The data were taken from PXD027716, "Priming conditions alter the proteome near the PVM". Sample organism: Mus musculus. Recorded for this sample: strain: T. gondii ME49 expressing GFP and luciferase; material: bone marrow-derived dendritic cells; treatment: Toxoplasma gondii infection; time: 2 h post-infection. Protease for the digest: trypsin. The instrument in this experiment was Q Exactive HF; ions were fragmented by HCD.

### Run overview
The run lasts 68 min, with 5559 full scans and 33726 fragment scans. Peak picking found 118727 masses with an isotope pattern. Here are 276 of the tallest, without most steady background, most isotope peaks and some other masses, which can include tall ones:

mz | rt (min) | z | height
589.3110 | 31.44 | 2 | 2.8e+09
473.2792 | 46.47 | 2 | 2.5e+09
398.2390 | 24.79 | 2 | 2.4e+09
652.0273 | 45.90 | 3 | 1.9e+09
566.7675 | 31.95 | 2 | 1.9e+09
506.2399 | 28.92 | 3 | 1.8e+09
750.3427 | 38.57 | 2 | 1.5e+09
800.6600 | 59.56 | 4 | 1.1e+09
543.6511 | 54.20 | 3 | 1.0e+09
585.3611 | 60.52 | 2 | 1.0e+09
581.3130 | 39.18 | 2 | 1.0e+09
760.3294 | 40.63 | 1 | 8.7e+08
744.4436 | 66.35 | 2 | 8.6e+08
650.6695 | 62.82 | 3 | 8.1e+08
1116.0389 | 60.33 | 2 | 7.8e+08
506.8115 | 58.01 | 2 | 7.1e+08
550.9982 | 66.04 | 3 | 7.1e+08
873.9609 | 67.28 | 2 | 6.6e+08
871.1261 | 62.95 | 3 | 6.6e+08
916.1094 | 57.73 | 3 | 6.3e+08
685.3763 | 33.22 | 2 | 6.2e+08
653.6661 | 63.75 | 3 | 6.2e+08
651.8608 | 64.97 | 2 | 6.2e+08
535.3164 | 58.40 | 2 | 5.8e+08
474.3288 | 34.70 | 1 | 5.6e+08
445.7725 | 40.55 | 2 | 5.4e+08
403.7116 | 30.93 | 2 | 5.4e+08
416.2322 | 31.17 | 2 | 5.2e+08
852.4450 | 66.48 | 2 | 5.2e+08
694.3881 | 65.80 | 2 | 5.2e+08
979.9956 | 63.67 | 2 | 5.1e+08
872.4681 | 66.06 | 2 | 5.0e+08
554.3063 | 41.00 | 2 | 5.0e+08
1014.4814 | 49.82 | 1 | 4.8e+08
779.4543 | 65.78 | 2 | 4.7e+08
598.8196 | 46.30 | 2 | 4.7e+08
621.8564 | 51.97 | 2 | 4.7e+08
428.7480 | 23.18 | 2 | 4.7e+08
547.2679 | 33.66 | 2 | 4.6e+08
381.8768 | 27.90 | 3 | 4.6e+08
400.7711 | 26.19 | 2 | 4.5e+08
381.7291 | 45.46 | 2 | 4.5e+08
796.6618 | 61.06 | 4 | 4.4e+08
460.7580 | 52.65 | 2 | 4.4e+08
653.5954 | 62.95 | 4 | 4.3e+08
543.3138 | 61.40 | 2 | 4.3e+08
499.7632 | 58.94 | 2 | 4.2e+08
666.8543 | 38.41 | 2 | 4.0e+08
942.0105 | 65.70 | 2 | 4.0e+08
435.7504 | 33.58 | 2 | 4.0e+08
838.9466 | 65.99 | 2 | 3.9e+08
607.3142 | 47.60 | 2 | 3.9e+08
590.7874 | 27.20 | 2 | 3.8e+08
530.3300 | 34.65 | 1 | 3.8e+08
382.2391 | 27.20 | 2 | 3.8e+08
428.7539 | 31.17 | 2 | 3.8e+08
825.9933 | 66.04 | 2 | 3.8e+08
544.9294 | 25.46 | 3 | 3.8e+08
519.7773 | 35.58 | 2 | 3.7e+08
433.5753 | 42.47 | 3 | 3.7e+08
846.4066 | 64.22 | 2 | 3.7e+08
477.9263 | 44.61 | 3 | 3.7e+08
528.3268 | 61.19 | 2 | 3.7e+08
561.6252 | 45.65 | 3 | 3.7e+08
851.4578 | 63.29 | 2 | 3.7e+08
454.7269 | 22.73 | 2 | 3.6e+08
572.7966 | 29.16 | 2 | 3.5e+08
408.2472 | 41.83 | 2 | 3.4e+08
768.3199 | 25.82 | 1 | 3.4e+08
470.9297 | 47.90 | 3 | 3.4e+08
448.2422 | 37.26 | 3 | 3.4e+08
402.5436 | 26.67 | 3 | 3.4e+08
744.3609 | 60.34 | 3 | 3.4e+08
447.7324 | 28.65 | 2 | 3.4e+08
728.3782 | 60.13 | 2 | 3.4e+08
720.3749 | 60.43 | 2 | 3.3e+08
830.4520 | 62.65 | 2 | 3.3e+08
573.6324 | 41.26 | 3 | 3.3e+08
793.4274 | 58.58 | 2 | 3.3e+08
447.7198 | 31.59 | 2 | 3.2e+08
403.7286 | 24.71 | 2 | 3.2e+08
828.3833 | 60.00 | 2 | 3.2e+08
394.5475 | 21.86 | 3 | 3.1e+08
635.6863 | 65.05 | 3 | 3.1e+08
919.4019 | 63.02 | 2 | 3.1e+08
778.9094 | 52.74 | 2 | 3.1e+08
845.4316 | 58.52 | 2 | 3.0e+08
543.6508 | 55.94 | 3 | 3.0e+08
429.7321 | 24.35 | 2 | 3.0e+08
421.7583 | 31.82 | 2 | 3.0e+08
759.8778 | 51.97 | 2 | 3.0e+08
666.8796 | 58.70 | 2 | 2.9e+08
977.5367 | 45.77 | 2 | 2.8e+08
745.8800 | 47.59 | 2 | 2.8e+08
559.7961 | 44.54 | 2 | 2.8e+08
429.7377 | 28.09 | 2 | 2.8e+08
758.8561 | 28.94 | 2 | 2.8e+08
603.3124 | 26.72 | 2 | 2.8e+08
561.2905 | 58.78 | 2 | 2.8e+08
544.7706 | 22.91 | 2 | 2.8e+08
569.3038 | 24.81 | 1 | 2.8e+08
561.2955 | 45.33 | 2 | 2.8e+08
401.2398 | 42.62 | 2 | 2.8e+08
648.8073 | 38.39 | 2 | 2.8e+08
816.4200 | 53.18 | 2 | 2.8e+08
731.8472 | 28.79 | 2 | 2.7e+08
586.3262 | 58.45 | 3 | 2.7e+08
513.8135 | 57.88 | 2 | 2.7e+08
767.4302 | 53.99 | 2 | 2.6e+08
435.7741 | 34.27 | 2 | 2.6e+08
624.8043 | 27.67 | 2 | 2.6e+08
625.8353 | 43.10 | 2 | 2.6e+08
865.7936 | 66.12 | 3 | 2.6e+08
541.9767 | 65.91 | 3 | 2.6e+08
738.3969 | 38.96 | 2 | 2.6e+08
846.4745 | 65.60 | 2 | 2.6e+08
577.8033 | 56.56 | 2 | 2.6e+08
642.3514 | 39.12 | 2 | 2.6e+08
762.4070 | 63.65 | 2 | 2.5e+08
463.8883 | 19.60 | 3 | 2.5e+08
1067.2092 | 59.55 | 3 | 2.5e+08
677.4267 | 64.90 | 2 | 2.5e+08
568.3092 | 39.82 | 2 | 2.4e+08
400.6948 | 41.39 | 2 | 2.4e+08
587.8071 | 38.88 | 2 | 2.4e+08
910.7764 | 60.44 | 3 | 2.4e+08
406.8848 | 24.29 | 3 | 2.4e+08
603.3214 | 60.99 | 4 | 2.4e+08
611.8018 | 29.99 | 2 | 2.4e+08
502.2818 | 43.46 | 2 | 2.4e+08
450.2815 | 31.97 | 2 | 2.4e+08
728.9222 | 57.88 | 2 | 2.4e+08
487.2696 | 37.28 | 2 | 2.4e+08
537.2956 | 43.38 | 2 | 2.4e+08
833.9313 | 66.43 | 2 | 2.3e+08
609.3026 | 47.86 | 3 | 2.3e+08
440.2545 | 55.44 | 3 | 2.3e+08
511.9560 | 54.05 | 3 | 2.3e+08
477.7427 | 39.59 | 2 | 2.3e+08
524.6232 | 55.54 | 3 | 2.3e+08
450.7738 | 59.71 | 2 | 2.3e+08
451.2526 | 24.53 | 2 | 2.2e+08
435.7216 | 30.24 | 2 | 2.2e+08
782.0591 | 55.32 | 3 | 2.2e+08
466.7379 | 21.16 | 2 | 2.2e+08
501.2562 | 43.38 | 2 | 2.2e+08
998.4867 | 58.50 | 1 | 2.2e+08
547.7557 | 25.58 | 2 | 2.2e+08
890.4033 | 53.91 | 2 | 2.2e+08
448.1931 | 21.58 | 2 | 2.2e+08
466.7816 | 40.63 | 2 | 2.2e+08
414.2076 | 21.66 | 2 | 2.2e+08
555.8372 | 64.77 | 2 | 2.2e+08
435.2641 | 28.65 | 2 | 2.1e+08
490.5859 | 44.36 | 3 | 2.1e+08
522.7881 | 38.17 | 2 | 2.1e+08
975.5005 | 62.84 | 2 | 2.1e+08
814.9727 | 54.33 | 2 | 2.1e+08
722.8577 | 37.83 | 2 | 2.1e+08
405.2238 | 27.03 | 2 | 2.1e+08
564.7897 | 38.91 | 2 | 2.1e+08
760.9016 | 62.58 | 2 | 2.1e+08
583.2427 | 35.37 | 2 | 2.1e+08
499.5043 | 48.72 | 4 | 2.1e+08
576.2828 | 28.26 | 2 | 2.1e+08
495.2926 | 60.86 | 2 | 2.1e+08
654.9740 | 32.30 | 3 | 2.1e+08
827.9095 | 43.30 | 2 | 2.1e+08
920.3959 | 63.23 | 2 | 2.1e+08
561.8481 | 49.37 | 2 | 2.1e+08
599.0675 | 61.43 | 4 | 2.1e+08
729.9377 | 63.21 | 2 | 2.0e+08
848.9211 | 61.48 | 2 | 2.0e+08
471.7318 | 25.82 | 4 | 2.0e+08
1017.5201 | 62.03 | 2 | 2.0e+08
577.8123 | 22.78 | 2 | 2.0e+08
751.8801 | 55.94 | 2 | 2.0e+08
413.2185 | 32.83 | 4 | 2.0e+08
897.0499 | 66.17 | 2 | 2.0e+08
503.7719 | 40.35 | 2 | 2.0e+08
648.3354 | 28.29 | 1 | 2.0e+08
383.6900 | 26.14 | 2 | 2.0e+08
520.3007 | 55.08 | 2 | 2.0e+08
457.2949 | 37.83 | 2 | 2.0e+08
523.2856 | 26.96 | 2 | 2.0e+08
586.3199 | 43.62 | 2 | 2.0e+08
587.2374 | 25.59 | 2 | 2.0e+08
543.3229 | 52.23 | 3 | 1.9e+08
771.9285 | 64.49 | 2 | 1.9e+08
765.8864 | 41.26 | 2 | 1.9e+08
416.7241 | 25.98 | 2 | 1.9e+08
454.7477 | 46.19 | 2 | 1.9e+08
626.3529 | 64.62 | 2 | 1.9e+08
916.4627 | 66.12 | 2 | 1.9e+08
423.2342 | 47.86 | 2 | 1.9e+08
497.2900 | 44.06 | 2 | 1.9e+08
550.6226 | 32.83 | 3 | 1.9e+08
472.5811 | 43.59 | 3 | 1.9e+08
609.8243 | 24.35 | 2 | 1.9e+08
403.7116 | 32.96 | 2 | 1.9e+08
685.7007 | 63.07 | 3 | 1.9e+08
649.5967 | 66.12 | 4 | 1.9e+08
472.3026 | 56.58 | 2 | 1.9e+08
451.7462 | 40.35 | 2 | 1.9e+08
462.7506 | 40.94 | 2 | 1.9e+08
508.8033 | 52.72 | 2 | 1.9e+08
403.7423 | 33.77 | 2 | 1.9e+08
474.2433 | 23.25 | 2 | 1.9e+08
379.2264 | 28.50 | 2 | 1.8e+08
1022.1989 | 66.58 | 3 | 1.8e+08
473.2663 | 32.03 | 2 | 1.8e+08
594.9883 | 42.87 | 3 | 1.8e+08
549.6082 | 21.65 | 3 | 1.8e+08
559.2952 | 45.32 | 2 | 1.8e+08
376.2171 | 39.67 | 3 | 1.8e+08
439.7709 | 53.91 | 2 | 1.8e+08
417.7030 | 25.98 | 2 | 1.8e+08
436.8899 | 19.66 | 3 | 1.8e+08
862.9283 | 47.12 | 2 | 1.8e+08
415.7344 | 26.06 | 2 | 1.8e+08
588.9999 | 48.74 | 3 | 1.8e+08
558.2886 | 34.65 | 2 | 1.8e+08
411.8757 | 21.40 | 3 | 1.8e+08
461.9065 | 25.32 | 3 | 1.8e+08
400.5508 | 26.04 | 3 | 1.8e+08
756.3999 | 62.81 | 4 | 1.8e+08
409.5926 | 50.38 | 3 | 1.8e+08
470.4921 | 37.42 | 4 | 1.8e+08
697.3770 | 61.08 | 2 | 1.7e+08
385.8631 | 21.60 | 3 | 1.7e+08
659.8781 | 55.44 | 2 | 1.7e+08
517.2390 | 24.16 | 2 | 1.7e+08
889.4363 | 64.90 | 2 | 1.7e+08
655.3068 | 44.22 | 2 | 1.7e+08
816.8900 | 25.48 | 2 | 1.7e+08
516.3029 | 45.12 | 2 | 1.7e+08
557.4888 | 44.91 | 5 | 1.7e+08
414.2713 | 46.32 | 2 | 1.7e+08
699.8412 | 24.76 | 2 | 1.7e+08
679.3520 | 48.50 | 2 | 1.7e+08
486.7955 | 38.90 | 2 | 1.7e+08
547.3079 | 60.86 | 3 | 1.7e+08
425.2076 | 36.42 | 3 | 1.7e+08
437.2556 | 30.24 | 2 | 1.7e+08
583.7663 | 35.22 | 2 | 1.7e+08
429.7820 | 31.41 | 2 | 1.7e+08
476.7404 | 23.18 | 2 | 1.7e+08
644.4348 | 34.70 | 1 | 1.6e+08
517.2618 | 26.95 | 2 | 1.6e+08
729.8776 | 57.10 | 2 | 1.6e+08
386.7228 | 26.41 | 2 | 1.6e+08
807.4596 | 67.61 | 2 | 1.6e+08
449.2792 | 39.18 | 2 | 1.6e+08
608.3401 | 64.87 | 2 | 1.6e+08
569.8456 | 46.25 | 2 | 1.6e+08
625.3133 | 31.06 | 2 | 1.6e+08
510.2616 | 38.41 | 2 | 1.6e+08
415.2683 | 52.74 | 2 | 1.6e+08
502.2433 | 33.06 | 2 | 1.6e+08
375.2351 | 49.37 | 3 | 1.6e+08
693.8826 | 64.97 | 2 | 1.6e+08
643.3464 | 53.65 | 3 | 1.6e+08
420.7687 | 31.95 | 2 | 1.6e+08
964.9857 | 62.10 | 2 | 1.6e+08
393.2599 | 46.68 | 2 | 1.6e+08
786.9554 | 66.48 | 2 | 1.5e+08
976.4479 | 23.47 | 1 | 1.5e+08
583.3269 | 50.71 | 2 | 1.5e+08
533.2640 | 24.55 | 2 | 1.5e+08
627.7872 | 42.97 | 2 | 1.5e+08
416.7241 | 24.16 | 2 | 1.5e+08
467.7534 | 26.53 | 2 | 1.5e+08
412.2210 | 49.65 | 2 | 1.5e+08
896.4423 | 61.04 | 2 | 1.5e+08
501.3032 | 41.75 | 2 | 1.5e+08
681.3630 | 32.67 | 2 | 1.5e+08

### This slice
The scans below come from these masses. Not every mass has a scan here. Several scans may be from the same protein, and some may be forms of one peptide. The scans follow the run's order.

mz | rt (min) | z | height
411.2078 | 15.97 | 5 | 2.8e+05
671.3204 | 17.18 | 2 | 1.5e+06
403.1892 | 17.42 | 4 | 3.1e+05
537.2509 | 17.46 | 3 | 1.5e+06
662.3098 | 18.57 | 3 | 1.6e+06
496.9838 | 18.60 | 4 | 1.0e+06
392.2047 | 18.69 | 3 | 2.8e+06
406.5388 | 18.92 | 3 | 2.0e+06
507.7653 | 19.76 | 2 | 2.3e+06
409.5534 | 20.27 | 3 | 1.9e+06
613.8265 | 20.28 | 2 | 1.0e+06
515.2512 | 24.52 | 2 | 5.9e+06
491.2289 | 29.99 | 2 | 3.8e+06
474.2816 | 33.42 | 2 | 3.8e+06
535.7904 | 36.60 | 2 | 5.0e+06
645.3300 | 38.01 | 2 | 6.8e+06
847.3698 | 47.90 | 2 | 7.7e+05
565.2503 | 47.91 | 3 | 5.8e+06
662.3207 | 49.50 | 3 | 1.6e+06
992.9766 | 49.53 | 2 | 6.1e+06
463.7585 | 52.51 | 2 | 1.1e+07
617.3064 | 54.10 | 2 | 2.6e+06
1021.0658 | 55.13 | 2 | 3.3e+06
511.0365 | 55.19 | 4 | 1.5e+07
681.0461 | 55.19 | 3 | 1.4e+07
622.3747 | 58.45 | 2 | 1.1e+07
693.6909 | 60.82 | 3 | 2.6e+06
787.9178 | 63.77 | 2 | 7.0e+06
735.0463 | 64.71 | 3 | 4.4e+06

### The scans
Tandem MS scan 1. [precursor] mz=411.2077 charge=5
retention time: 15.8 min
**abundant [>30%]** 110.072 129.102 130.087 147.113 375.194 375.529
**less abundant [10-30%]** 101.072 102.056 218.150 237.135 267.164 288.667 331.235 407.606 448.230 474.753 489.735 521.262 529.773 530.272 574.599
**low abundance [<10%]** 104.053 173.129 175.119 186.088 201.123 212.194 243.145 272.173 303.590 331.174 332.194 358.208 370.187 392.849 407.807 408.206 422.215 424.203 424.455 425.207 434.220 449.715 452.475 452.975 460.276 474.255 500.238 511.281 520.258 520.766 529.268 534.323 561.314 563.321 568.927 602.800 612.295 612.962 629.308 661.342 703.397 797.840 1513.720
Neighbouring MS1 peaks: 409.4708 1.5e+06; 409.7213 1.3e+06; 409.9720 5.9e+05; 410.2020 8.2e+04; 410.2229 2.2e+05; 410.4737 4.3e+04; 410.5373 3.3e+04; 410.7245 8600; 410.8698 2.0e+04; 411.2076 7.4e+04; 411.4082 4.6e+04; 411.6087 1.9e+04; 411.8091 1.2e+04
Ions assigned: no ion series assigned
Interpretation: unknown

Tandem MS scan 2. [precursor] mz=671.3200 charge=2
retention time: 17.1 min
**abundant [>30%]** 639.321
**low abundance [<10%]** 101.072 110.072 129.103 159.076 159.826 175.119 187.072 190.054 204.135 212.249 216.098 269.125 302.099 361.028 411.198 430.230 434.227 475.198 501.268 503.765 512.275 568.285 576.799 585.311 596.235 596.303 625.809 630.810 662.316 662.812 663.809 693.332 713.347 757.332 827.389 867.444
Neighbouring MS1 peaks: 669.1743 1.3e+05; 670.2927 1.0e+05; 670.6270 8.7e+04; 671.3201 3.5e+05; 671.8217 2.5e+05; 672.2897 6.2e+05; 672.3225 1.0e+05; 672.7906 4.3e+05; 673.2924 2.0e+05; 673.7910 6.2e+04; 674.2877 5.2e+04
Ions assigned: imm(Q) = 101.072, y1 = 175.119, b1 = 190.054, b3-CH4SO = 411.198, y8++ = 434.227, b3 = 475.198, y9-NH3++ = 503.765, y9++ = 512.275, y5-NH3 = 568.285, y10++ = 576.799, y5 = 585.311, p-CH4SO++ = 639.321, p-H2O++ = 662.316, p-NH3++ = 662.812, b6-CH4SO = 693.332, b6 = 757.332, y8 = 867.444
Interpretation: [Acetyl]-M[Oxidation]ERPGQPQQGR
Est. probability: 90%
Source protein: FHF complex subunit HOOK interacting protein 2A (Fhip2a, A0AA74KTG1)
Further peaks fit a co-eluting peptide: DADSQNPDAPEGK/2 at m/z 672.29, with b2 = 187.072, y2 = 204.135, b3 = 302.099, y4 = 430.230, y5 = 501.268, y7 = 713.347, y8 = 827.389

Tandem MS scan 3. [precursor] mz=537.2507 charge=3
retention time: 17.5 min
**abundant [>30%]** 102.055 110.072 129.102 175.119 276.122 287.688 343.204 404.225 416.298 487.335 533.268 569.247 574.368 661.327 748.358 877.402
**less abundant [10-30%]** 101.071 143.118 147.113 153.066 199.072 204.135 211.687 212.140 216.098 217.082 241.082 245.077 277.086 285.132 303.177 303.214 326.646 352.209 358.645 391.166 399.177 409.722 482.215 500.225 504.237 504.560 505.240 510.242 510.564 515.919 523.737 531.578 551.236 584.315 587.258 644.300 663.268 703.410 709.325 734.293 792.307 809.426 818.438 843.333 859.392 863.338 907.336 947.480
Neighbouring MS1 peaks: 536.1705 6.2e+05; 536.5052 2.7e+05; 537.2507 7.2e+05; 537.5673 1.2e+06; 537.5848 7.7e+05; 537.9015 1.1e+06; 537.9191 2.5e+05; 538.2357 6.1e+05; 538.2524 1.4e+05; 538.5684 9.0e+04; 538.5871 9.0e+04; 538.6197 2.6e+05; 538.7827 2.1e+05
Ions assigned: imm(E) = 102.055, y1 = 175.119, b2-CH4SO = 212.140, y5++ = 287.688, y2 = 303.214, y6-H2O++ = 343.204, y6++ = 352.209, y7++ = 409.722, y3 = 416.298, y4 = 487.335, p-CH4SO+++ = 515.919, p-NH3+++ = 531.578, y5 = 574.368, b5 = 663.268, y6 = 703.410, b6 = 792.307, y7 = 818.438, b7-CH4SO = 843.333, b7 = 907.336, y8 = 947.480
Interpretation: KM[Oxidation]EEEEDESALKR
Est. probability: 99%
Source protein: DNA replication licensing factor MCM6 (Mcm6, P97311)

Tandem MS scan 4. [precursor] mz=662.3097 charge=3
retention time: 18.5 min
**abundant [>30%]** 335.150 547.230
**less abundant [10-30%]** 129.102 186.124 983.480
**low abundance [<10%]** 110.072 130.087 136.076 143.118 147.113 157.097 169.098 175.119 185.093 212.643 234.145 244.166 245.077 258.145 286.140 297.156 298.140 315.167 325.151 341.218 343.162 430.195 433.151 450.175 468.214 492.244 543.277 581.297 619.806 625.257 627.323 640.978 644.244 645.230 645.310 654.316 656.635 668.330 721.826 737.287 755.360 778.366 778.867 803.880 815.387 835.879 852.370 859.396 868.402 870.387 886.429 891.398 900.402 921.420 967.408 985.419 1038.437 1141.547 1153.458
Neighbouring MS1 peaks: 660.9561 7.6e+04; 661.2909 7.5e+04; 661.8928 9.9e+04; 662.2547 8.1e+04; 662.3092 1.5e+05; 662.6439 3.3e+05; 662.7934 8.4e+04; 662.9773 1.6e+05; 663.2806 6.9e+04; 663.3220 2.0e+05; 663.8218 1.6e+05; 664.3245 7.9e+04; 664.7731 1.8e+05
Ions assigned: y1-H2O = 129.102, y1-NH3 = 130.087, y1 = 147.113, b2-NH3 = 169.098, b2 = 186.124, y2 = 234.145, b3-H2O = 297.156, b3-NH3 = 298.140, b3 = 315.167, b4 = 430.195, y4 = 468.214, b9-NH3++ = 492.244, b5 = 543.277, y5 = 581.297, p-CH4SO+++ = 640.978, p-NH3+++ = 656.635, y6 = 668.330, y13++ = 721.826, y7 = 755.360, y14++ = 778.366, y14++ M+1 = 778.867, y15-CH4SO++ = 803.880, y15++ = 835.879, y8-H2O = 852.370, y16-CH4SO++ = 868.402, y8 = 870.387, y16-H2O++ = 891.398, y16++ = 900.402, y9-CH4SO = 921.420, y9-H2O = 967.408, b9-NH3 = 983.480, y9 = 985.419
Interpretation: GKEDISQNKDDSSLSM[Oxidation]SK
Est. probability: 99%
Source protein: Oxysterol-binding protein-related protein 8 (Osbpl8, B9EJ86)

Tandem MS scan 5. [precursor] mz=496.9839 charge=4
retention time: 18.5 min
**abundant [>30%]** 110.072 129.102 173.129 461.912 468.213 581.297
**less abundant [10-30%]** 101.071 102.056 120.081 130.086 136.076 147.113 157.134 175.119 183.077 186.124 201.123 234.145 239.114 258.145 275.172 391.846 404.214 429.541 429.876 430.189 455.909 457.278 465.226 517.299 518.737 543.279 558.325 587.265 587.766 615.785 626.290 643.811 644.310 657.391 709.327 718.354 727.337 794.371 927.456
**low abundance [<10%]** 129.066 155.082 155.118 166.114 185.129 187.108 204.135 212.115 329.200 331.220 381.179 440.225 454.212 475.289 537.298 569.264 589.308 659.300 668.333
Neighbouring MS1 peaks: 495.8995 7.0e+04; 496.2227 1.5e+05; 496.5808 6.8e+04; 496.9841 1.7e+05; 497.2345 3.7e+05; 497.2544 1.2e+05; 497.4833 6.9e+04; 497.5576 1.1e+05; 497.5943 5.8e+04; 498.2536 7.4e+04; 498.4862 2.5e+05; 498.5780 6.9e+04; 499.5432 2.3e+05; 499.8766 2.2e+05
The same neutral mass as scan 4, at another charge and at about the same time. Recurring here: scan 4's b2, b4, b5, y1, y2, y4, y5 and y6.
Ions assigned: imm(Q) = 101.071, imm(E) = 102.056, y1-H2O = 129.102, y1-NH3 = 130.086, y1 = 147.113, b2 = 186.124, y2 = 234.145, y3 = 381.179, y4-CH4SO = 404.214, b4 = 430.189, y4 = 468.213, y5-CH4SO = 517.299, b5 = 543.279, y5 = 581.297, b11++ = 615.785, b12++ = 659.300, y6 = 668.333
Interpretation: GKEDISQNKDDSSLSM[Oxidation]SK
Est. probability: 99%
Source protein: Oxysterol-binding protein-related protein 8 (Osbpl8, B9EJ86)

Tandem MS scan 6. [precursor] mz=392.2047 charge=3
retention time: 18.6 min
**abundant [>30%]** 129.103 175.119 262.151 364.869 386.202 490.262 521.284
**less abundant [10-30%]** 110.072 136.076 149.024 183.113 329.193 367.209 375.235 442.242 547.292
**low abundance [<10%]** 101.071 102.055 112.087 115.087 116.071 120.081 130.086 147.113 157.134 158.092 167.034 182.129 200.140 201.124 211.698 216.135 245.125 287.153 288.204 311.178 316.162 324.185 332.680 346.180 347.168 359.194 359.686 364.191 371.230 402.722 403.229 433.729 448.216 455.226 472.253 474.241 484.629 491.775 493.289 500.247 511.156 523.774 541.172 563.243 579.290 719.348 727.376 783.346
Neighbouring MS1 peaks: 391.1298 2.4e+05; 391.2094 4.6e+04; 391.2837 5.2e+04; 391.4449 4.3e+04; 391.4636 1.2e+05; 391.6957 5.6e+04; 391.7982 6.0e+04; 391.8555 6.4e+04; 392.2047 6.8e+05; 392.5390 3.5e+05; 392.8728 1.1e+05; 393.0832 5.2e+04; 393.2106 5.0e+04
Ions assigned: a1 = 101.071, imm(R-NH3) = 112.087, y1-NH3 = 158.092, y1 = 175.119, internal LS-H2O = 183.113, a2 = 200.140, internal LS = 201.124, y2-NH3 = 245.125, y2 = 262.151, b3-NH3 = 367.209, y3 = 375.235, p-H2O+++ = 386.202, y8-CH4SO++ = 442.242, y4-H2O = 472.253, y8++ = 474.241, y4 = 490.262, y9-CH4SO++ = 491.775, b5-NH3 = 521.284, y9++ = 523.774, y7-CH4SO = 727.376, b7-NH3 = 783.346
Interpretation: QVRPGM[Oxidation]DLSR
Est. probability: 99%
Source protein: Oxysterol-binding protein-related protein 8 (Osbpl8, B9EJ86)

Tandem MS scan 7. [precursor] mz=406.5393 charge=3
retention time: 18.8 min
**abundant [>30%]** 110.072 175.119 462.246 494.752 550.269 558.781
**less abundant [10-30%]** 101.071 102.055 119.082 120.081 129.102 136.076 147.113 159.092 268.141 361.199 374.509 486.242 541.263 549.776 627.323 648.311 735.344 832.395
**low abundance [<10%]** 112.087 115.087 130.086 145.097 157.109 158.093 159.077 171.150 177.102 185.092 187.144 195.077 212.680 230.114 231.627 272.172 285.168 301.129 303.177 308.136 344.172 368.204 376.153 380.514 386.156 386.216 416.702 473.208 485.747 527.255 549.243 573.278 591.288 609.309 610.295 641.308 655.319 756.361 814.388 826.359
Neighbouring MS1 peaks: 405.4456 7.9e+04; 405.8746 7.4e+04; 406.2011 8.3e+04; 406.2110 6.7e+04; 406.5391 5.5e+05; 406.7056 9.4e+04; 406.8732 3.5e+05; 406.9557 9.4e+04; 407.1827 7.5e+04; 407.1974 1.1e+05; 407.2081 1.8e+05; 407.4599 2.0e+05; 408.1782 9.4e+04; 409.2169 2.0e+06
Ions assigned: imm(Q) = 101.071, imm(E) = 102.055, imm(R-NH3) = 112.087, y1-H2O = 157.109, y1-NH3 = 158.093, imm(W) = 159.092, y1 = 175.119, internal PS = 185.092, b2 = 230.114, y3++ = 231.627, internal QR = 285.168, y2-NH3 = 344.172, y2 = 361.199, b3-H2O = 368.204, b3 = 386.216, y7++ = 416.702, y3 = 462.246, y8-H2O++ = 485.747, y8-NH3++ = 486.242, y8++ = 494.752, y9-H2O++ = 549.776, y9-NH3++ = 550.269, y9++ = 558.781, y4-H2O = 573.278, y4 = 591.288, b6-H2O = 609.309, b6-NH3 = 610.295, b6 = 627.323, y5 = 648.311, y6 = 735.344, b7 = 756.361, y7-H2O = 814.388, y7 = 832.395
Interpretation: TQRPSGETWR
Est. probability: 99%
Source protein: Docking protein 2 (Dok2, O70469)

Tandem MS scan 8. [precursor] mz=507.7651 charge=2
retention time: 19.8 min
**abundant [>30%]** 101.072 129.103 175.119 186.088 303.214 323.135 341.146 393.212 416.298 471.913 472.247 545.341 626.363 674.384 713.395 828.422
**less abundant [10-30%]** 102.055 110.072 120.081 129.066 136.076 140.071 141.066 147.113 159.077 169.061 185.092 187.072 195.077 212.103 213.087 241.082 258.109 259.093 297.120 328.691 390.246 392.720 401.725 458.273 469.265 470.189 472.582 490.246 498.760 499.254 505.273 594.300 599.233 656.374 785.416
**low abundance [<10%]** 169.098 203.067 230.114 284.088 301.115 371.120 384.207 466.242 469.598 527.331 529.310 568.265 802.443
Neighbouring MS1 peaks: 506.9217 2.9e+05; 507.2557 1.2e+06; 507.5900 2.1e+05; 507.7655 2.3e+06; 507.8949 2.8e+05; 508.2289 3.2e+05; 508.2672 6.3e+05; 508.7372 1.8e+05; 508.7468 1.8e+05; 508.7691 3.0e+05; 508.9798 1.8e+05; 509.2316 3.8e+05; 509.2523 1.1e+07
Ions assigned: imm(Q) = 101.072, imm(E) = 102.055, y1 = 175.119, a2 = 185.092, b2-H2O = 195.077, internal TQ-H2O = 212.103, b2 = 213.087, internal TQ = 230.114, internal EE-H2O = 241.082, internal QE = 258.109, internal EE = 259.093, y2 = 303.214, b3-H2O = 323.135, y5-H2O++ = 328.691, b3 = 341.146, y6-H2O++ = 392.720, y6-NH3++ = 393.212, y6++ = 401.725, y3 = 416.298, b4 = 470.189, p-H2O++ = 498.760, p-NH3++ = 499.254, y4-H2O = 527.331, y4 = 545.341, b5 = 599.233, y5-H2O = 656.374, y5 = 674.384, y6-NH3 = 785.416, y6 = 802.443
Interpretation: [Gln->pyro-Glu]-QTQEEIKR
Est. probability: 99%
Source protein: Oxysterol-binding protein-related protein 8 (Osbpl8, B9EJ86)
Further peaks fit a co-eluting peptide: GQDSPAPSVR/2 at m/z 507.25, with b2 = 186.088, b3 = 301.115, y4 = 458.273, y5 = 529.310, y6 = 626.363, y7 = 713.395, y8 = 828.422

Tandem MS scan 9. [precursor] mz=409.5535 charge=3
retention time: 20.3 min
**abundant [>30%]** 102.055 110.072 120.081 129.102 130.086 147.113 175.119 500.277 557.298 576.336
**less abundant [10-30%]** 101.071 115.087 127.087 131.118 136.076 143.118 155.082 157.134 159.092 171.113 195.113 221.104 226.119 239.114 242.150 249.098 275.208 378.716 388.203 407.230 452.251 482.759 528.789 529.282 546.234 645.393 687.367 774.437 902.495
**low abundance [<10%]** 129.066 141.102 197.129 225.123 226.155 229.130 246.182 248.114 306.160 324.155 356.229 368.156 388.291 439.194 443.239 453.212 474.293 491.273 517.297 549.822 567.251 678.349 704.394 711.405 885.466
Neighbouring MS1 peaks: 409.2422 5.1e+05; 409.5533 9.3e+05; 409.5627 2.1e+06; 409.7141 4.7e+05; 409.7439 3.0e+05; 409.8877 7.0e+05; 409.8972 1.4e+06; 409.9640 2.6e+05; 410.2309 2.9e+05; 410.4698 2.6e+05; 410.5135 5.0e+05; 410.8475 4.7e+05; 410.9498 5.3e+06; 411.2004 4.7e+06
Ions assigned: imm(E) = 102.055, y1-H2O = 129.102, y1-NH3 = 130.086, y1 = 147.113, b2 = 226.155, y2 = 246.182, y7++ = 388.203, b4 = 452.251, y4 = 474.293, y6 = 678.349, y7-CH4SO = 711.405
Interpretation: KPPEPGM[Oxidation]EVVK
Est. probability: 90%
Source protein: Phosphoribosylformylglycinamidine synthase (Pfas, Q5SUR0)

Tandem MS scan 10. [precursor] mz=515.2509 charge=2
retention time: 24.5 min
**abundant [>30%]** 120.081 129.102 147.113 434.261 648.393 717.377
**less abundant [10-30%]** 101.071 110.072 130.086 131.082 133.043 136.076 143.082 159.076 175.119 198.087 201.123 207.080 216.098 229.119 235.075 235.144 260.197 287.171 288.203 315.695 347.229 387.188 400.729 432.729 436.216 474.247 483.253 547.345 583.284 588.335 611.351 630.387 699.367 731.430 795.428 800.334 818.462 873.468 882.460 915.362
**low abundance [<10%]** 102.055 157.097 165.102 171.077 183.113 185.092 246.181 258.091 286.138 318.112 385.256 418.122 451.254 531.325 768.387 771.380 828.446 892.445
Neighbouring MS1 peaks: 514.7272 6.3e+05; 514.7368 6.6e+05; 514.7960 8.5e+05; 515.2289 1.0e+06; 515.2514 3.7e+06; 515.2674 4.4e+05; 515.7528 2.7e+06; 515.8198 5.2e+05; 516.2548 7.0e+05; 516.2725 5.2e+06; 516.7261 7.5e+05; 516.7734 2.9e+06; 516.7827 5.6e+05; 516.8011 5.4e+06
Ions assigned: y1-H2O = 129.102, y1-NH3 = 130.086, y1 = 147.113, b2-CH4SO = 171.077, a2 = 207.080, b2 = 235.075, y2 = 260.197, y6-H2O++ = 315.695, b3-CH4SO = 318.112, y3 = 347.229, y8-H2O++ = 432.729, y4 = 434.261, p-CH4SO++ = 483.253, y5 = 547.345, y6-H2O = 630.387, y6 = 648.393, y7-CH4SO = 731.430, y7 = 795.428, y8-CH4SO = 818.462, y8 = 882.460
Interpretation: M[Oxidation]SM[Oxidation]TLSSLK
Est. probability: 99%
Source protein: Cytosolic phospholipase A2 (Pla2g4a, P47713)
Further peaks fit a co-eluting peptide: LDGC[Carbamidomethyl]FSSSR/2 at m/z 514.73, with y1 = 175.119, b2 = 229.119, b3 = 286.138, y4 = 436.216, y5 = 583.284, y7 = 800.334, y8 = 915.362

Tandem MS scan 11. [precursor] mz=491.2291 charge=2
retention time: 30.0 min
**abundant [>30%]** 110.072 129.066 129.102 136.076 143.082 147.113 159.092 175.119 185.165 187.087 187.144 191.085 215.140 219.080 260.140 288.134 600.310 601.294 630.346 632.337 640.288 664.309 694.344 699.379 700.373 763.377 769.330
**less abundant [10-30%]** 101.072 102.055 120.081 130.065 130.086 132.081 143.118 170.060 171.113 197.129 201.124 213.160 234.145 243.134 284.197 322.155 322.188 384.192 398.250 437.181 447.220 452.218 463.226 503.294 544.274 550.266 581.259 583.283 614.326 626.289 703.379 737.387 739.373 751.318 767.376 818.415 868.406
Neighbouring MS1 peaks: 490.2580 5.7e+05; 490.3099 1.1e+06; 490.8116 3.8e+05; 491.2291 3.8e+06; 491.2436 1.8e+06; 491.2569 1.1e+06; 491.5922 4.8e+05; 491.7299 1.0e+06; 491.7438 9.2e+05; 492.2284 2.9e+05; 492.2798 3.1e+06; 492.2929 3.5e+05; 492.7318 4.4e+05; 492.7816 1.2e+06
Ions assigned: y1 = 175.119, a2 = 191.085, b2 = 219.080, y3 = 437.181, y4 = 550.266, y5-CH4SO = 600.310, y5 = 664.309, y6-CH4SO = 699.379, y6 = 763.377
Interpretation: SMVNLM[Oxidation]DR
Est. probability: 99%
Source protein: Calpain-1 catalytic subunit (Capn1, O35350)

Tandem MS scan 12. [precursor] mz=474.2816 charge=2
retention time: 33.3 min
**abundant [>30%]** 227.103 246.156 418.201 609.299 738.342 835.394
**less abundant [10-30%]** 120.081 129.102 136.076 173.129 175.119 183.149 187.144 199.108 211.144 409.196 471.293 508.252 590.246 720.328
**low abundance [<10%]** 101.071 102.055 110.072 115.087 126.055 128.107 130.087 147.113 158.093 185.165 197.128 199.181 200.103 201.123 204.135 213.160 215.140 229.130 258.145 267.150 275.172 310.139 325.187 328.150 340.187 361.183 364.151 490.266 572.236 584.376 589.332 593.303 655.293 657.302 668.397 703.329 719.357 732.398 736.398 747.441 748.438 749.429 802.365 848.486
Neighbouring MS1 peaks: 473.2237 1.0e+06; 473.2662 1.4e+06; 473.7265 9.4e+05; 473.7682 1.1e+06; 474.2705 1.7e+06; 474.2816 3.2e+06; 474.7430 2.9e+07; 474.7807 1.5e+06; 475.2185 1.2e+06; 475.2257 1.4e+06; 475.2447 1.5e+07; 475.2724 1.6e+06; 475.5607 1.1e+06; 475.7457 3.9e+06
Ions assigned: imm(Q) = 101.071, y1-H2O = 129.102, y1-NH3 = 130.087, imm(Y) = 136.076, y1 = 147.113, a2 = 173.129, b2 = 201.123, y2-NH3 = 258.145, y2 = 275.172, y4 = 471.293, y5 = 584.376, y6 = 747.441, y7 = 848.486
Interpretation: VTYLPVQK
Est. probability: 90%
Source protein: Cysteine desulfurase (Nfs1, Q9Z1J3)

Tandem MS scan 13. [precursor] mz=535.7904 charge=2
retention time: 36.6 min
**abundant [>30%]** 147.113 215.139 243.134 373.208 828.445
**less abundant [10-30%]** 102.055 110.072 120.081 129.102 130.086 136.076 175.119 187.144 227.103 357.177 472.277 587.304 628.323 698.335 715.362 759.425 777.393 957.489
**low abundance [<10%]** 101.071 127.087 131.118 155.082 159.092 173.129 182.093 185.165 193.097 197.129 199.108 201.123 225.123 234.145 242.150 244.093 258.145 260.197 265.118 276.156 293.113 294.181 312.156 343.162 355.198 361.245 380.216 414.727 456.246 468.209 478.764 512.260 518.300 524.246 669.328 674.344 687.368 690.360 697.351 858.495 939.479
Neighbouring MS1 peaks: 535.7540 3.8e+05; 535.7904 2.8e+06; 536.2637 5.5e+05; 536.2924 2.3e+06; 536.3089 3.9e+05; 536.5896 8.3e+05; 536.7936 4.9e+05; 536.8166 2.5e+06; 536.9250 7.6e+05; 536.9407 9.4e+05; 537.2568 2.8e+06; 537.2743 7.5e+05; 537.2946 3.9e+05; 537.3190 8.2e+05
Ions assigned: imm(Q) = 101.071, imm(E) = 102.055, y1-H2O = 129.102, y1-NH3 = 130.086, y1 = 147.113, internal VP = 197.129, internal PE-CO = 199.108, a2 = 215.139, b2-H2O = 225.123, internal PE = 227.103, internal LQ = 242.150, b2 = 243.134, internal QD = 244.093, y2-H2O = 258.145, y2 = 276.156, internal DVP = 312.156, internal QDV = 343.162, y3-H2O = 355.198, internal LQD = 357.177, y3 = 373.208, y7++ = 414.727, internal LQDV = 456.246, y4 = 472.277, y5 = 587.304, y6-H2O = 697.351, y6-NH3 = 698.335, y6 = 715.362, y7 = 828.445, y8-H2O = 939.479, y8 = 957.489
Interpretation: LELQDVPEK
Est. probability: 99%
Source protein: Docking protein 2 (Dok2, O70469)

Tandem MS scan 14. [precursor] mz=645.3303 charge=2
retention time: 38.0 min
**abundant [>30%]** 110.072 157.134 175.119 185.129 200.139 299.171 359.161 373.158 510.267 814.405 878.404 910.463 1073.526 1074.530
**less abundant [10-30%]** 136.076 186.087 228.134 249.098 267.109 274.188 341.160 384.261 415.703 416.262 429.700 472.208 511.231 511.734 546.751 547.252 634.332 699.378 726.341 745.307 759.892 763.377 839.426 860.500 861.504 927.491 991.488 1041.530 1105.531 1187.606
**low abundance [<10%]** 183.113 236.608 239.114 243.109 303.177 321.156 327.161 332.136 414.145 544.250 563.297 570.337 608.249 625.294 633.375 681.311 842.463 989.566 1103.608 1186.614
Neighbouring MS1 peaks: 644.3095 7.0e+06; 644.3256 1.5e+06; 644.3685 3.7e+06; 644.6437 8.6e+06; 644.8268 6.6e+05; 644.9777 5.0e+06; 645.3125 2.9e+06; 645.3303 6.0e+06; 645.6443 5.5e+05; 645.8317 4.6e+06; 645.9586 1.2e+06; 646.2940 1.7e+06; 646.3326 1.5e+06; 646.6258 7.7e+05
Ions assigned: a2 = 157.134, y1 = 175.119, b2 = 185.129, b3 = 299.171, y2 = 303.177, y3 = 416.262, y4 = 563.297, y5-CH4SO = 570.337, y5 = 634.332, y6-CH4SO = 699.378, y6 = 763.377, y7-CH4SO = 814.405, y7 = 878.404, y8-CH4SO = 927.491, y8 = 991.488, y9-CH4SO = 1041.530, y9 = 1105.531
Interpretation: LANIDEAM[Oxidation]LQR
Est. probability: 99%
Source protein: Arginine--tRNA ligase, cytoplasmic (Rars1, Q9D0I9)
Further peaks fit a co-eluting peptide: HEM[Oxidation]PPHIYAITDTAYR/3 at m/z 644.31, with b2 = 267.109, b3 = 414.145, y4 = 510.267, b5 = 608.249, y5 = 625.294, y6 = 726.341, b6 = 745.307, y7 = 839.426, y8 = 910.463, y9 = 1073.526, y10 = 1186.614

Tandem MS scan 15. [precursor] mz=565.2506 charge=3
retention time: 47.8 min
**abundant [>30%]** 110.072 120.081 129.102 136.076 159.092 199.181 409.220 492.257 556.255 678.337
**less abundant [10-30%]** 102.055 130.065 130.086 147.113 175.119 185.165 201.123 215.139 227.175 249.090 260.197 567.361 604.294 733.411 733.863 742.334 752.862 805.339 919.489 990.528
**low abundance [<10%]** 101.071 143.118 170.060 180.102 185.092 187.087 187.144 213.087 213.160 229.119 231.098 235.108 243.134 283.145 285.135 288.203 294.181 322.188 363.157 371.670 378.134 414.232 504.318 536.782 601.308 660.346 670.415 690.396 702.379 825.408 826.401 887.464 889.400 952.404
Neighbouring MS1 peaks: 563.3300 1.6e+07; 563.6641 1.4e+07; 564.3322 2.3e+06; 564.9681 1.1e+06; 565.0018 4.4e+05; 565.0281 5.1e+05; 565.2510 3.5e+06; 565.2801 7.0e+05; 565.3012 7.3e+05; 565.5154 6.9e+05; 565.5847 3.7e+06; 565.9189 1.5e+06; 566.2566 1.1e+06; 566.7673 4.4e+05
Ions assigned: imm(E) = 102.055, imm(F) = 120.081, imm(W) = 159.092, y1 = 175.119, y2 = 322.188, y5-NH3++ = 363.157, y5++ = 371.670, y3 = 409.220, y4-CH4SO = 492.257, y4 = 556.255, y5-CH4SO = 678.337, y5 = 742.334, b7 = 805.339, y6-CH4SO = 825.408, y6 = 889.400, b8 = 952.404
Interpretation: VKM[Oxidation]EDGEFWM[Oxidation]SFR
Est. probability: 99%
Source protein: Calpain-1 catalytic subunit (Capn1, O35350)

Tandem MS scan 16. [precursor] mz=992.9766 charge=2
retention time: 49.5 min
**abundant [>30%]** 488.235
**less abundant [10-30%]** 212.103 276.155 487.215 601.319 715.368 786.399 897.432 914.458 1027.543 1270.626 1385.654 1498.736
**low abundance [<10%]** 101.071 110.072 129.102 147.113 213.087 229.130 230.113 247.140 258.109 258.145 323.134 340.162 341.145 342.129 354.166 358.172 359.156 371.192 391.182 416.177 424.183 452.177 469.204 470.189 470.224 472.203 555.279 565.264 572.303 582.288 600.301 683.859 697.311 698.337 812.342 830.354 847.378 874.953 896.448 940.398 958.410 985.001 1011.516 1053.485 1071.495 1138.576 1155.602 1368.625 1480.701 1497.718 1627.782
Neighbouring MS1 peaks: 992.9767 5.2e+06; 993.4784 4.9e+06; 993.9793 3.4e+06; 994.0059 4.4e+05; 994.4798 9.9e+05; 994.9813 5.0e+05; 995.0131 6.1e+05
Ions assigned: a2 = 101.071, y1-H2O = 129.102, y1 = 147.113, b3-H2O = 212.103, internal PD = 213.087, b3 = 230.113, internal QE = 258.109, y2-H2O = 258.145, y2 = 276.155, b4-H2O = 340.162, b4-NH3 = 341.145, internal PDE = 342.129, b4 = 358.172, internal TQE = 359.156, internal QEL = 371.192, y3 = 391.182, internal GTQE = 416.177, b5-H2O = 469.204, b5-NH3 = 470.189, y4-H2O = 470.224, internal LDDQ = 472.203, b5 = 487.215, y4 = 488.235, a6 = 572.303, b6-H2O = 582.288, b6 = 600.301, y5 = 601.319, b7-H2O = 697.311, y6-NH3 = 698.337, y6 = 715.368, y7 = 786.399, b8-H2O = 812.342, b8 = 830.354, y8-H2O = 896.448, y8-NH3 = 897.432, y8 = 914.458, b9-H2O = 940.398, b9 = 958.410, y9 = 1027.543, b10-H2O = 1053.485, b10 = 1071.495, y10-NH3 = 1138.576, y10 = 1155.602, y11 = 1270.626, y12-NH3 = 1368.625, y12 = 1385.654, b14-NH3 = 1480.701, b14 = 1497.718, y13 = 1498.736, y14 = 1627.782
Interpretation: AGTQELDDQIQANLPDEK
Est. probability: 99%
Source protein: Calpain-1 catalytic subunit (Capn1, O35350)

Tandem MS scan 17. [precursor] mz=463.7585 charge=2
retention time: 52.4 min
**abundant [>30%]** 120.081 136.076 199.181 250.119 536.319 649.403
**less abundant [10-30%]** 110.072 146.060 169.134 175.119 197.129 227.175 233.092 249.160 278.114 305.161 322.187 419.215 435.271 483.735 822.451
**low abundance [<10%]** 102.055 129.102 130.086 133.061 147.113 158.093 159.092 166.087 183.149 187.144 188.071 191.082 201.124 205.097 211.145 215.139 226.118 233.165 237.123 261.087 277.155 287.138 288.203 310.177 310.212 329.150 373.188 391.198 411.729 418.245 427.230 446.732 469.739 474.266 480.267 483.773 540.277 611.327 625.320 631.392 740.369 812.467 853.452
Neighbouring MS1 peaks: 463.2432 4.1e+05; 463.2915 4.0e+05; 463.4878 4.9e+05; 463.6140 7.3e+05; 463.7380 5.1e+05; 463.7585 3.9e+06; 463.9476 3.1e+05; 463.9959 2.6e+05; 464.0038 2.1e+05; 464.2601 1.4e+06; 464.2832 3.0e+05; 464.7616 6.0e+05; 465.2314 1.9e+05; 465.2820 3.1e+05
Ions assigned: imm(F) = 120.081, imm(Y) = 136.076, y1-NH3 = 158.093, y1 = 175.119, internal LT-CO = 187.144, internal LT-H2O = 197.129, internal LT = 215.139, internal YL-CO = 249.160, a2 = 250.119, b2-NH3 = 261.087, internal YL = 277.155, b2 = 278.114, y2-NH3 = 305.161, y2 = 322.187, b3-H2O = 373.188, b3 = 391.198, y3-NH3 = 418.245, y3 = 435.271, y4 = 536.319, y5-H2O = 631.392, y5 = 649.403, y6 = 812.467
Interpretation: NYLTIFR
Est. probability: 99%
Source protein: Calpain-1 catalytic subunit (Capn1, O35350)

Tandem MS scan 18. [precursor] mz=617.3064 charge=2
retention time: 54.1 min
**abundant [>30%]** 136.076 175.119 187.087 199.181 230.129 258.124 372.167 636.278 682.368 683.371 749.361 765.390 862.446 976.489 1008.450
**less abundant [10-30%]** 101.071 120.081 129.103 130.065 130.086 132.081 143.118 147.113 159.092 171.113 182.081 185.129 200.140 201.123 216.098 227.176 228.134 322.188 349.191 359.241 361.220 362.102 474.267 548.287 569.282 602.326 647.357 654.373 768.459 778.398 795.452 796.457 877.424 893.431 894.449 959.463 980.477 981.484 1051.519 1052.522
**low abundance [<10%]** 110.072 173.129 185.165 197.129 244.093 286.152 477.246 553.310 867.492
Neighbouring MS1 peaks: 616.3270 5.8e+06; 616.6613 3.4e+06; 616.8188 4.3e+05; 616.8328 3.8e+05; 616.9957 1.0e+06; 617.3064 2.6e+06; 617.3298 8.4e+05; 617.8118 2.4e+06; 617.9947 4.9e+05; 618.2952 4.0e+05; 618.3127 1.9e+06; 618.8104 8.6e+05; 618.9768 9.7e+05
Ions assigned: imm(W) = 159.092, y1 = 175.119, a2 = 230.129, b2 = 258.124, y3 = 361.220, b3 = 372.167, y5 = 636.278, y6 = 749.361, y7 = 862.446, y8-NH3 = 959.463, y8 = 976.489
Interpretation: AWNLIC[Carbamidomethyl]DVSR
Est. probability: 99%
Source protein: Arginine--tRNA ligase, cytoplasmic (Rars1, Q9D0I9)
Further peaks fit a co-eluting peptide: REPWLLASQYQDAIR/3 at m/z 615.99, with b2 = 286.152, y3 = 359.241, y4 = 474.267, b4 = 569.282, y5 = 602.326, b5 = 682.368, y6 = 765.390, b6 = 795.452, y8 = 980.477, y9 = 1051.519

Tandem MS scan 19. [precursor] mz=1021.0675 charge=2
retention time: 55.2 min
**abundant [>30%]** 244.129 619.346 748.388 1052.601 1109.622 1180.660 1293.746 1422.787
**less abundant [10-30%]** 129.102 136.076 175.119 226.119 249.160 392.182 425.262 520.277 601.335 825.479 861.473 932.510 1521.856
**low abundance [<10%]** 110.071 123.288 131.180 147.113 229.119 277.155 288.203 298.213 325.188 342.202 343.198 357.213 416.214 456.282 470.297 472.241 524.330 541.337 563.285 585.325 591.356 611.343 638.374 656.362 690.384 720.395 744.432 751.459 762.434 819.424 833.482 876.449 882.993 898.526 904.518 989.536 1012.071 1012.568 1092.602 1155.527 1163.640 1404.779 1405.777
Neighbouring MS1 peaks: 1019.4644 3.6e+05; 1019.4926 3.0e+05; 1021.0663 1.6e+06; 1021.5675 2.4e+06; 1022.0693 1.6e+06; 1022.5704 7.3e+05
Ions assigned: imm(H) = 110.071, imm(Y) = 136.076, y1 = 175.119, internal AGP = 226.119, internal ID = 229.119, internal DK = 244.129, a2 = 249.160, b2 = 277.155, y2 = 288.203, internal VEI = 342.202, internal DKV = 343.198, internal IDK = 357.213, b3 = 392.182, y3 = 425.262, internal IDKV = 456.282, internal KVEI = 470.297, internal DKVE = 472.241, b4 = 520.277, y4 = 524.330, b5-H2O = 601.335, b5 = 619.346, y5 = 638.374, a6 = 720.395, b6 = 748.388, y6 = 751.459, y15++ = 825.479, a7 = 833.482, b7 = 861.473, y16++ = 882.993, y7 = 898.526, a8 = 904.518, b8 = 932.510, b9 = 989.536, p-H2O++ = 1012.071, p-H2O++ M+1 = 1012.568, y9 = 1052.601, y10-NH3 = 1092.602, y10 = 1109.622, y11-NH3 = 1163.640, y11 = 1180.660, y12 = 1293.746, y13-H2O = 1404.779, y13-H2O M+1 = 1405.777, y13 = 1422.787, y14 = 1521.856
Interpretation: YIDKVEIAGPGFINVHLR
Est. probability: 99%
Source protein: Arginine--tRNA ligase, cytoplasmic (Rars1, Q9D0I9)

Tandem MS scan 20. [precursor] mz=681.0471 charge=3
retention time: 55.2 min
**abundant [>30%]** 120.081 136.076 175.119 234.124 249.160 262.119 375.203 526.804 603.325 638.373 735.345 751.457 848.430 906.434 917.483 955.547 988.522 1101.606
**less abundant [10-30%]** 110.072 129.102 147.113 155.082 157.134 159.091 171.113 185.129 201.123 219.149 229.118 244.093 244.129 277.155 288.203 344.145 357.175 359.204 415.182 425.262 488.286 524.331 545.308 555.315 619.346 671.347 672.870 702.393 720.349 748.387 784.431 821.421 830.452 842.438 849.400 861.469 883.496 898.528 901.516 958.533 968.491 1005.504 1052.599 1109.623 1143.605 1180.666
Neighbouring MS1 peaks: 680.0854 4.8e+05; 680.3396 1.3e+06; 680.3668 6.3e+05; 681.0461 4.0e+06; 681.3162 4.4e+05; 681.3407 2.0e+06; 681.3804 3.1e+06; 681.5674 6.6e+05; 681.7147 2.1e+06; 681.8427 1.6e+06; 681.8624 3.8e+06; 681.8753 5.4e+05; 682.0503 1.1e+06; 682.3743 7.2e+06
The same neutral mass as scan 19, in a different charge state and at about the same time. Shared peaks include that scan's y3, y4, y5, y6, y7, y9, y10 and y11.
Ions assigned: imm(H) = 110.072, imm(F) = 120.081, imm(Y) = 136.076, internal GP = 155.082, internal IA-CO = 157.134, y1 = 175.119, internal IA = 185.129, internal ID-CO = 201.123, internal ID = 229.118, internal DK = 244.129, a2 = 249.160, b2 = 277.155, y2 = 288.203, y3 = 425.262, y4 = 524.331, y9++ = 526.804, y10++ = 555.315, b5 = 619.346, y5 = 638.373, b6 = 748.387, y6 = 751.457, b7 = 861.469, y7 = 898.528, y8 = 955.547, y9 = 1052.599, y10 = 1109.623, b11 = 1143.605, y11 = 1180.666
Interpretation: YIDKVEIAGPGFINVHLR
Est. probability: 99%
Source protein: Arginine--tRNA ligase, cytoplasmic (Rars1, Q9D0I9)
Further peaks fit a co-eluting peptide: NFLASQVPFPSR/2 at m/z 681.86, with b2 = 262.119, y3 = 359.204, b3 = 375.203, y5 = 603.325, y6 = 702.393, y7 = 830.452, y8 = 917.483, y9 = 988.522, y10 = 1101.606

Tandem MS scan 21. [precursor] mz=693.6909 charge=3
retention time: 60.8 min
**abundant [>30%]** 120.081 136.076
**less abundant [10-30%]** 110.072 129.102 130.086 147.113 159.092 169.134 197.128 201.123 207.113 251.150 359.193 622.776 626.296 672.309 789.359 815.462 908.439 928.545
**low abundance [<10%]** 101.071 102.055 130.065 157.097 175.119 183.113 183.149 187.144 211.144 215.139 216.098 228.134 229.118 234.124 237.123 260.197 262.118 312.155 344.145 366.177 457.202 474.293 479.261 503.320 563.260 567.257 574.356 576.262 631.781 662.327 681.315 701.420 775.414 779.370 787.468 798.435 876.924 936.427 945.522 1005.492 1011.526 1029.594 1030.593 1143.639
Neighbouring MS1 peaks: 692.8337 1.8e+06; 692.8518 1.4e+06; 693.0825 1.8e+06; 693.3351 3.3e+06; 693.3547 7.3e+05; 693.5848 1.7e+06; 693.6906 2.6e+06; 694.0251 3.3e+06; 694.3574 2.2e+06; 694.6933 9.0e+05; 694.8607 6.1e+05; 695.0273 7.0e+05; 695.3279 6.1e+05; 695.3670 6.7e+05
Ions assigned: imm(H) = 110.072, imm(F) = 120.081, y1-H2O = 129.102, y1-NH3 = 130.086, imm(Y) = 136.076, y1 = 147.113, internal TL-CO = 187.144, internal TL-H2O = 197.128, internal DL-CO = 201.123, internal TL = 215.139, internal NT = 216.098, internal LN = 228.134, internal DL = 229.118, internal FN-CO = 234.124, b2 = 251.150, y2 = 260.197, internal FN = 262.118, b3 = 366.177, internal NNID = 457.202, y4 = 474.293, b4 = 479.261, b9-H2O++ = 567.257, b9++ = 576.262, b5 = 626.296, b11-NH3++ = 681.315, y6 = 701.420, b6 = 789.359, y7-NH3 = 798.435, y7 = 815.462, a7 = 908.439, y8 = 928.545, b7 = 936.427, y9 = 1029.594, y10 = 1143.639
Interpretation: LHDLM[Oxidation]YFNTLNNIDVIK
Est. probability: 99%
Source protein: Cytosolic phospholipase A2 (Pla2g4a, P47713)

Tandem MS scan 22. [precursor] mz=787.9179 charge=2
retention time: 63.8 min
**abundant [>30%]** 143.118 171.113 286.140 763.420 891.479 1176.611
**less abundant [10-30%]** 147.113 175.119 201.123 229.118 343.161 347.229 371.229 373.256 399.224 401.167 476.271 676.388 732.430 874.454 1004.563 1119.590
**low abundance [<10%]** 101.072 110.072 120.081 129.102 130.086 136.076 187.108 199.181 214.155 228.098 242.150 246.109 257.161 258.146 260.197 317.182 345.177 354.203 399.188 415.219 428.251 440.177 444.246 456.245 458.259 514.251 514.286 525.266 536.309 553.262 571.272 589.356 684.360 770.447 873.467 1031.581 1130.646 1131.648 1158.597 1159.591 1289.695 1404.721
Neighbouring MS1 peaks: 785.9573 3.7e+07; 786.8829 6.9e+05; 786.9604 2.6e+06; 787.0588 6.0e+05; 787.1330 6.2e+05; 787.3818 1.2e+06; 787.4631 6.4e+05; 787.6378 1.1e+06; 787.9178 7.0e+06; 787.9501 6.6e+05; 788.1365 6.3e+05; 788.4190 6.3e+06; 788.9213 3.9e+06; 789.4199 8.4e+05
Ions assigned: imm(Q) = 101.072, y1-H2O = 129.102, y1-NH3 = 130.086, a2 = 143.118, y1 = 147.113, b2 = 171.113, internal SI = 201.123, internal IQ-CO = 214.155, internal ID = 229.118, internal IQ = 242.150, a3 = 258.146, y2 = 260.197, b3 = 286.140, y3 = 347.229, a4 = 371.229, b4 = 399.224, internal DLGD = 401.167, a5 = 428.251, b5 = 456.245, y4-H2O = 458.259, y4 = 476.271, b6-H2O = 553.262, b6 = 571.272, y5 = 589.356, y6 = 676.388, b7 = 684.360, y7 = 763.420, y8-H2O = 873.467, y8-NH3 = 874.454, y8 = 891.479, y9 = 1004.563, y10 = 1119.590, y11-H2O = 1158.597, y11-NH3 = 1159.591, y11 = 1176.611, y12 = 1289.695, y13 = 1404.721
Interpretation: GIDLGDIQSSIESIK
Est. probability: 99%
Source protein: Oxysterol-binding protein-related protein 8 (Osbpl8, B9EJ86)

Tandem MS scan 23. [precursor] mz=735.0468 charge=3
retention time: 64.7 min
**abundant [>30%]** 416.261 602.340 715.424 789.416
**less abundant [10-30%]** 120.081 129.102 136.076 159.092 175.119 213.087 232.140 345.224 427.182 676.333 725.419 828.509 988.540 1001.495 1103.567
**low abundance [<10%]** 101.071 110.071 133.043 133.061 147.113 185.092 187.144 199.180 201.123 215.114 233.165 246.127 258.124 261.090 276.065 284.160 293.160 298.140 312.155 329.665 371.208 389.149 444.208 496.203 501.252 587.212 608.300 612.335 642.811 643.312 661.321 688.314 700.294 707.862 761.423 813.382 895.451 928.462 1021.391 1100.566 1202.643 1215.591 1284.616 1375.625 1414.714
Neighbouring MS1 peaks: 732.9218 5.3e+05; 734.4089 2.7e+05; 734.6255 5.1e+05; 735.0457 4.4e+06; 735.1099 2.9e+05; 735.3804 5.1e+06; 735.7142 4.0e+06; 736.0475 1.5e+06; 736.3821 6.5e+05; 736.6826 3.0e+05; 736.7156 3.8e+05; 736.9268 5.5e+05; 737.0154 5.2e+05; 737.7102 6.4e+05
Ions assigned: imm(C(cam)) = 133.043, imm(W) = 159.092, y1 = 175.119, internal PD-CO = 185.092, internal PD = 213.087, y2-NH3 = 215.114, y2 = 232.140, internal WA = 258.124, internal DC[Carbamidomethyl] = 276.065, y5-NH3++ = 293.160, internal PDV = 312.155, b6-H2O++ = 329.665, y3 = 345.224, internal LWA = 371.208, internal DC[Carbamidomethyl]L = 389.149, y4 = 416.261, internal PDVD = 427.182, b9++ = 501.252, internal PDVDC[Carbamidomethyl] = 587.212, y5 = 602.340, b11++ = 608.300, b6-CH4SO = 612.335, internal PTTTM[Oxidation]I = 661.321, b6 = 676.333, b12++ = 688.314, internal PDVDC[Carbamidomethyl]L = 700.294, y12++ = 707.862, y6 = 715.424, b7-CH4SO = 725.419, a7 = 761.423, b7 = 789.416, y7 = 828.509, y8 = 988.540, b9 = 1001.495, b10 = 1100.566, y9 = 1103.567, y10 = 1202.643, b11 = 1215.591, b12 = 1375.625, y12 = 1414.714
Interpretation: KPTTTM[Oxidation]IPDVDC[Carbamidomethyl]LLWAIGR
Est. probability: 99%
Source protein: Glutathione reductase, mitochondrial (Gsr, P47791)

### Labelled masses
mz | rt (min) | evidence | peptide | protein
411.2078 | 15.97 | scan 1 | unknown | -
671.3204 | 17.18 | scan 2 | [Acetyl]-M[Oxidation]ERPGQPQQGR | Fhip2a
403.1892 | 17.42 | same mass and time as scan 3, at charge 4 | KM[Oxidation]EEEEDESALKR | Mcm6
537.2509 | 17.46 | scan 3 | KM[Oxidation]EEEEDESALKR | Mcm6
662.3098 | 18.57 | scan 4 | GKEDISQNKDDSSLSM[Oxidation]SK | Osbpl8
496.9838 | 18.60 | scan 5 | GKEDISQNKDDSSLSM[Oxidation]SK | Osbpl8
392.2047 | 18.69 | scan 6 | QVRPGM[Oxidation]DLSR | Osbpl8
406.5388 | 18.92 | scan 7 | TQRPSGETWR | Dok2
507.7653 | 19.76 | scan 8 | [Gln->pyro-Glu]-QTQEEIKR | Osbpl8
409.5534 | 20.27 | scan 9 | KPPEPGM[Oxidation]EVVK | Pfas
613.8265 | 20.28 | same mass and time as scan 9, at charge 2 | KPPEPGM[Oxidation]EVVK | Pfas
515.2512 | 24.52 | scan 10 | M[Oxidation]SM[Oxidation]TLSSLK | Pla2g4a
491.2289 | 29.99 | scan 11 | SMVNLM[Oxidation]DR | Capn1
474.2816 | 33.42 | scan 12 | VTYLPVQK | Nfs1
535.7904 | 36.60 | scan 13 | LELQDVPEK | Dok2
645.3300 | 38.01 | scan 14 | LANIDEAM[Oxidation]LQR | Rars1
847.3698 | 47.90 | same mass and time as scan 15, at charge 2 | VKM[Oxidation]EDGEFWM[Oxidation]SFR | Capn1
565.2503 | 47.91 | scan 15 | VKM[Oxidation]EDGEFWM[Oxidation]SFR | Capn1
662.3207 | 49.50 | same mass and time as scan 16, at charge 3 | AGTQELDDQIQANLPDEK | Capn1
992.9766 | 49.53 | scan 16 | AGTQELDDQIQANLPDEK | Capn1
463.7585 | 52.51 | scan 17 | NYLTIFR | Capn1
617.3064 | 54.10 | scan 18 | AWNLIC[Carbamidomethyl]DVSR | Rars1
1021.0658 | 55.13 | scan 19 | YIDKVEIAGPGFINVHLR | Rars1
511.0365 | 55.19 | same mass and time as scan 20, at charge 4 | YIDKVEIAGPGFINVHLR | Rars1
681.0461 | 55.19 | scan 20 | YIDKVEIAGPGFINVHLR | Rars1
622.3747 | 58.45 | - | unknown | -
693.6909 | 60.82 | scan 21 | LHDLM[Oxidation]YFNTLNNIDVIK | Pla2g4a
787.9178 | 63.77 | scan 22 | GIDLGDIQSSIESIK | Osbpl8
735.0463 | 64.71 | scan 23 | KPTTTM[Oxidation]IPDVDC[Carbamidomethyl]LLWAIGR | Gsr

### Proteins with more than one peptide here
- Scans 4, 5, 6, 8 and 22: 4 peptides of Oxysterol-binding protein-related protein 8 (Osbpl8, B9EJ86). These scans cover residues 77-94, 413-422 and 824-846 of its 889 residues.
- Scans 7 and 13: 2 peptides of Docking protein 2 (Dok2, O70469). These scans cover residues 44-52 and 366-375 of its 412 residues.
- Scans 10 and 21: 2 peptides of Cytosolic phospholipase A2 (Pla2g4a, P47713). These scans cover residues 308-316 and 692-708 of its 748 residues.
- Scans 11, 15, 16 and 17: 4 peptides of Calpain-1 catalytic subunit (Capn1, O35350). These scans cover residues 327-339, 518-535, 591-598 and 618-624 of its 713 residues.
- Scans 14, 18, 19 and 20: 3 peptides of Arginine--tRNA ligase, cytoplasmic (Rars1, Q9D0I9). These scans cover residues 150-167, 307-316 and 547-557 of its 660 residues.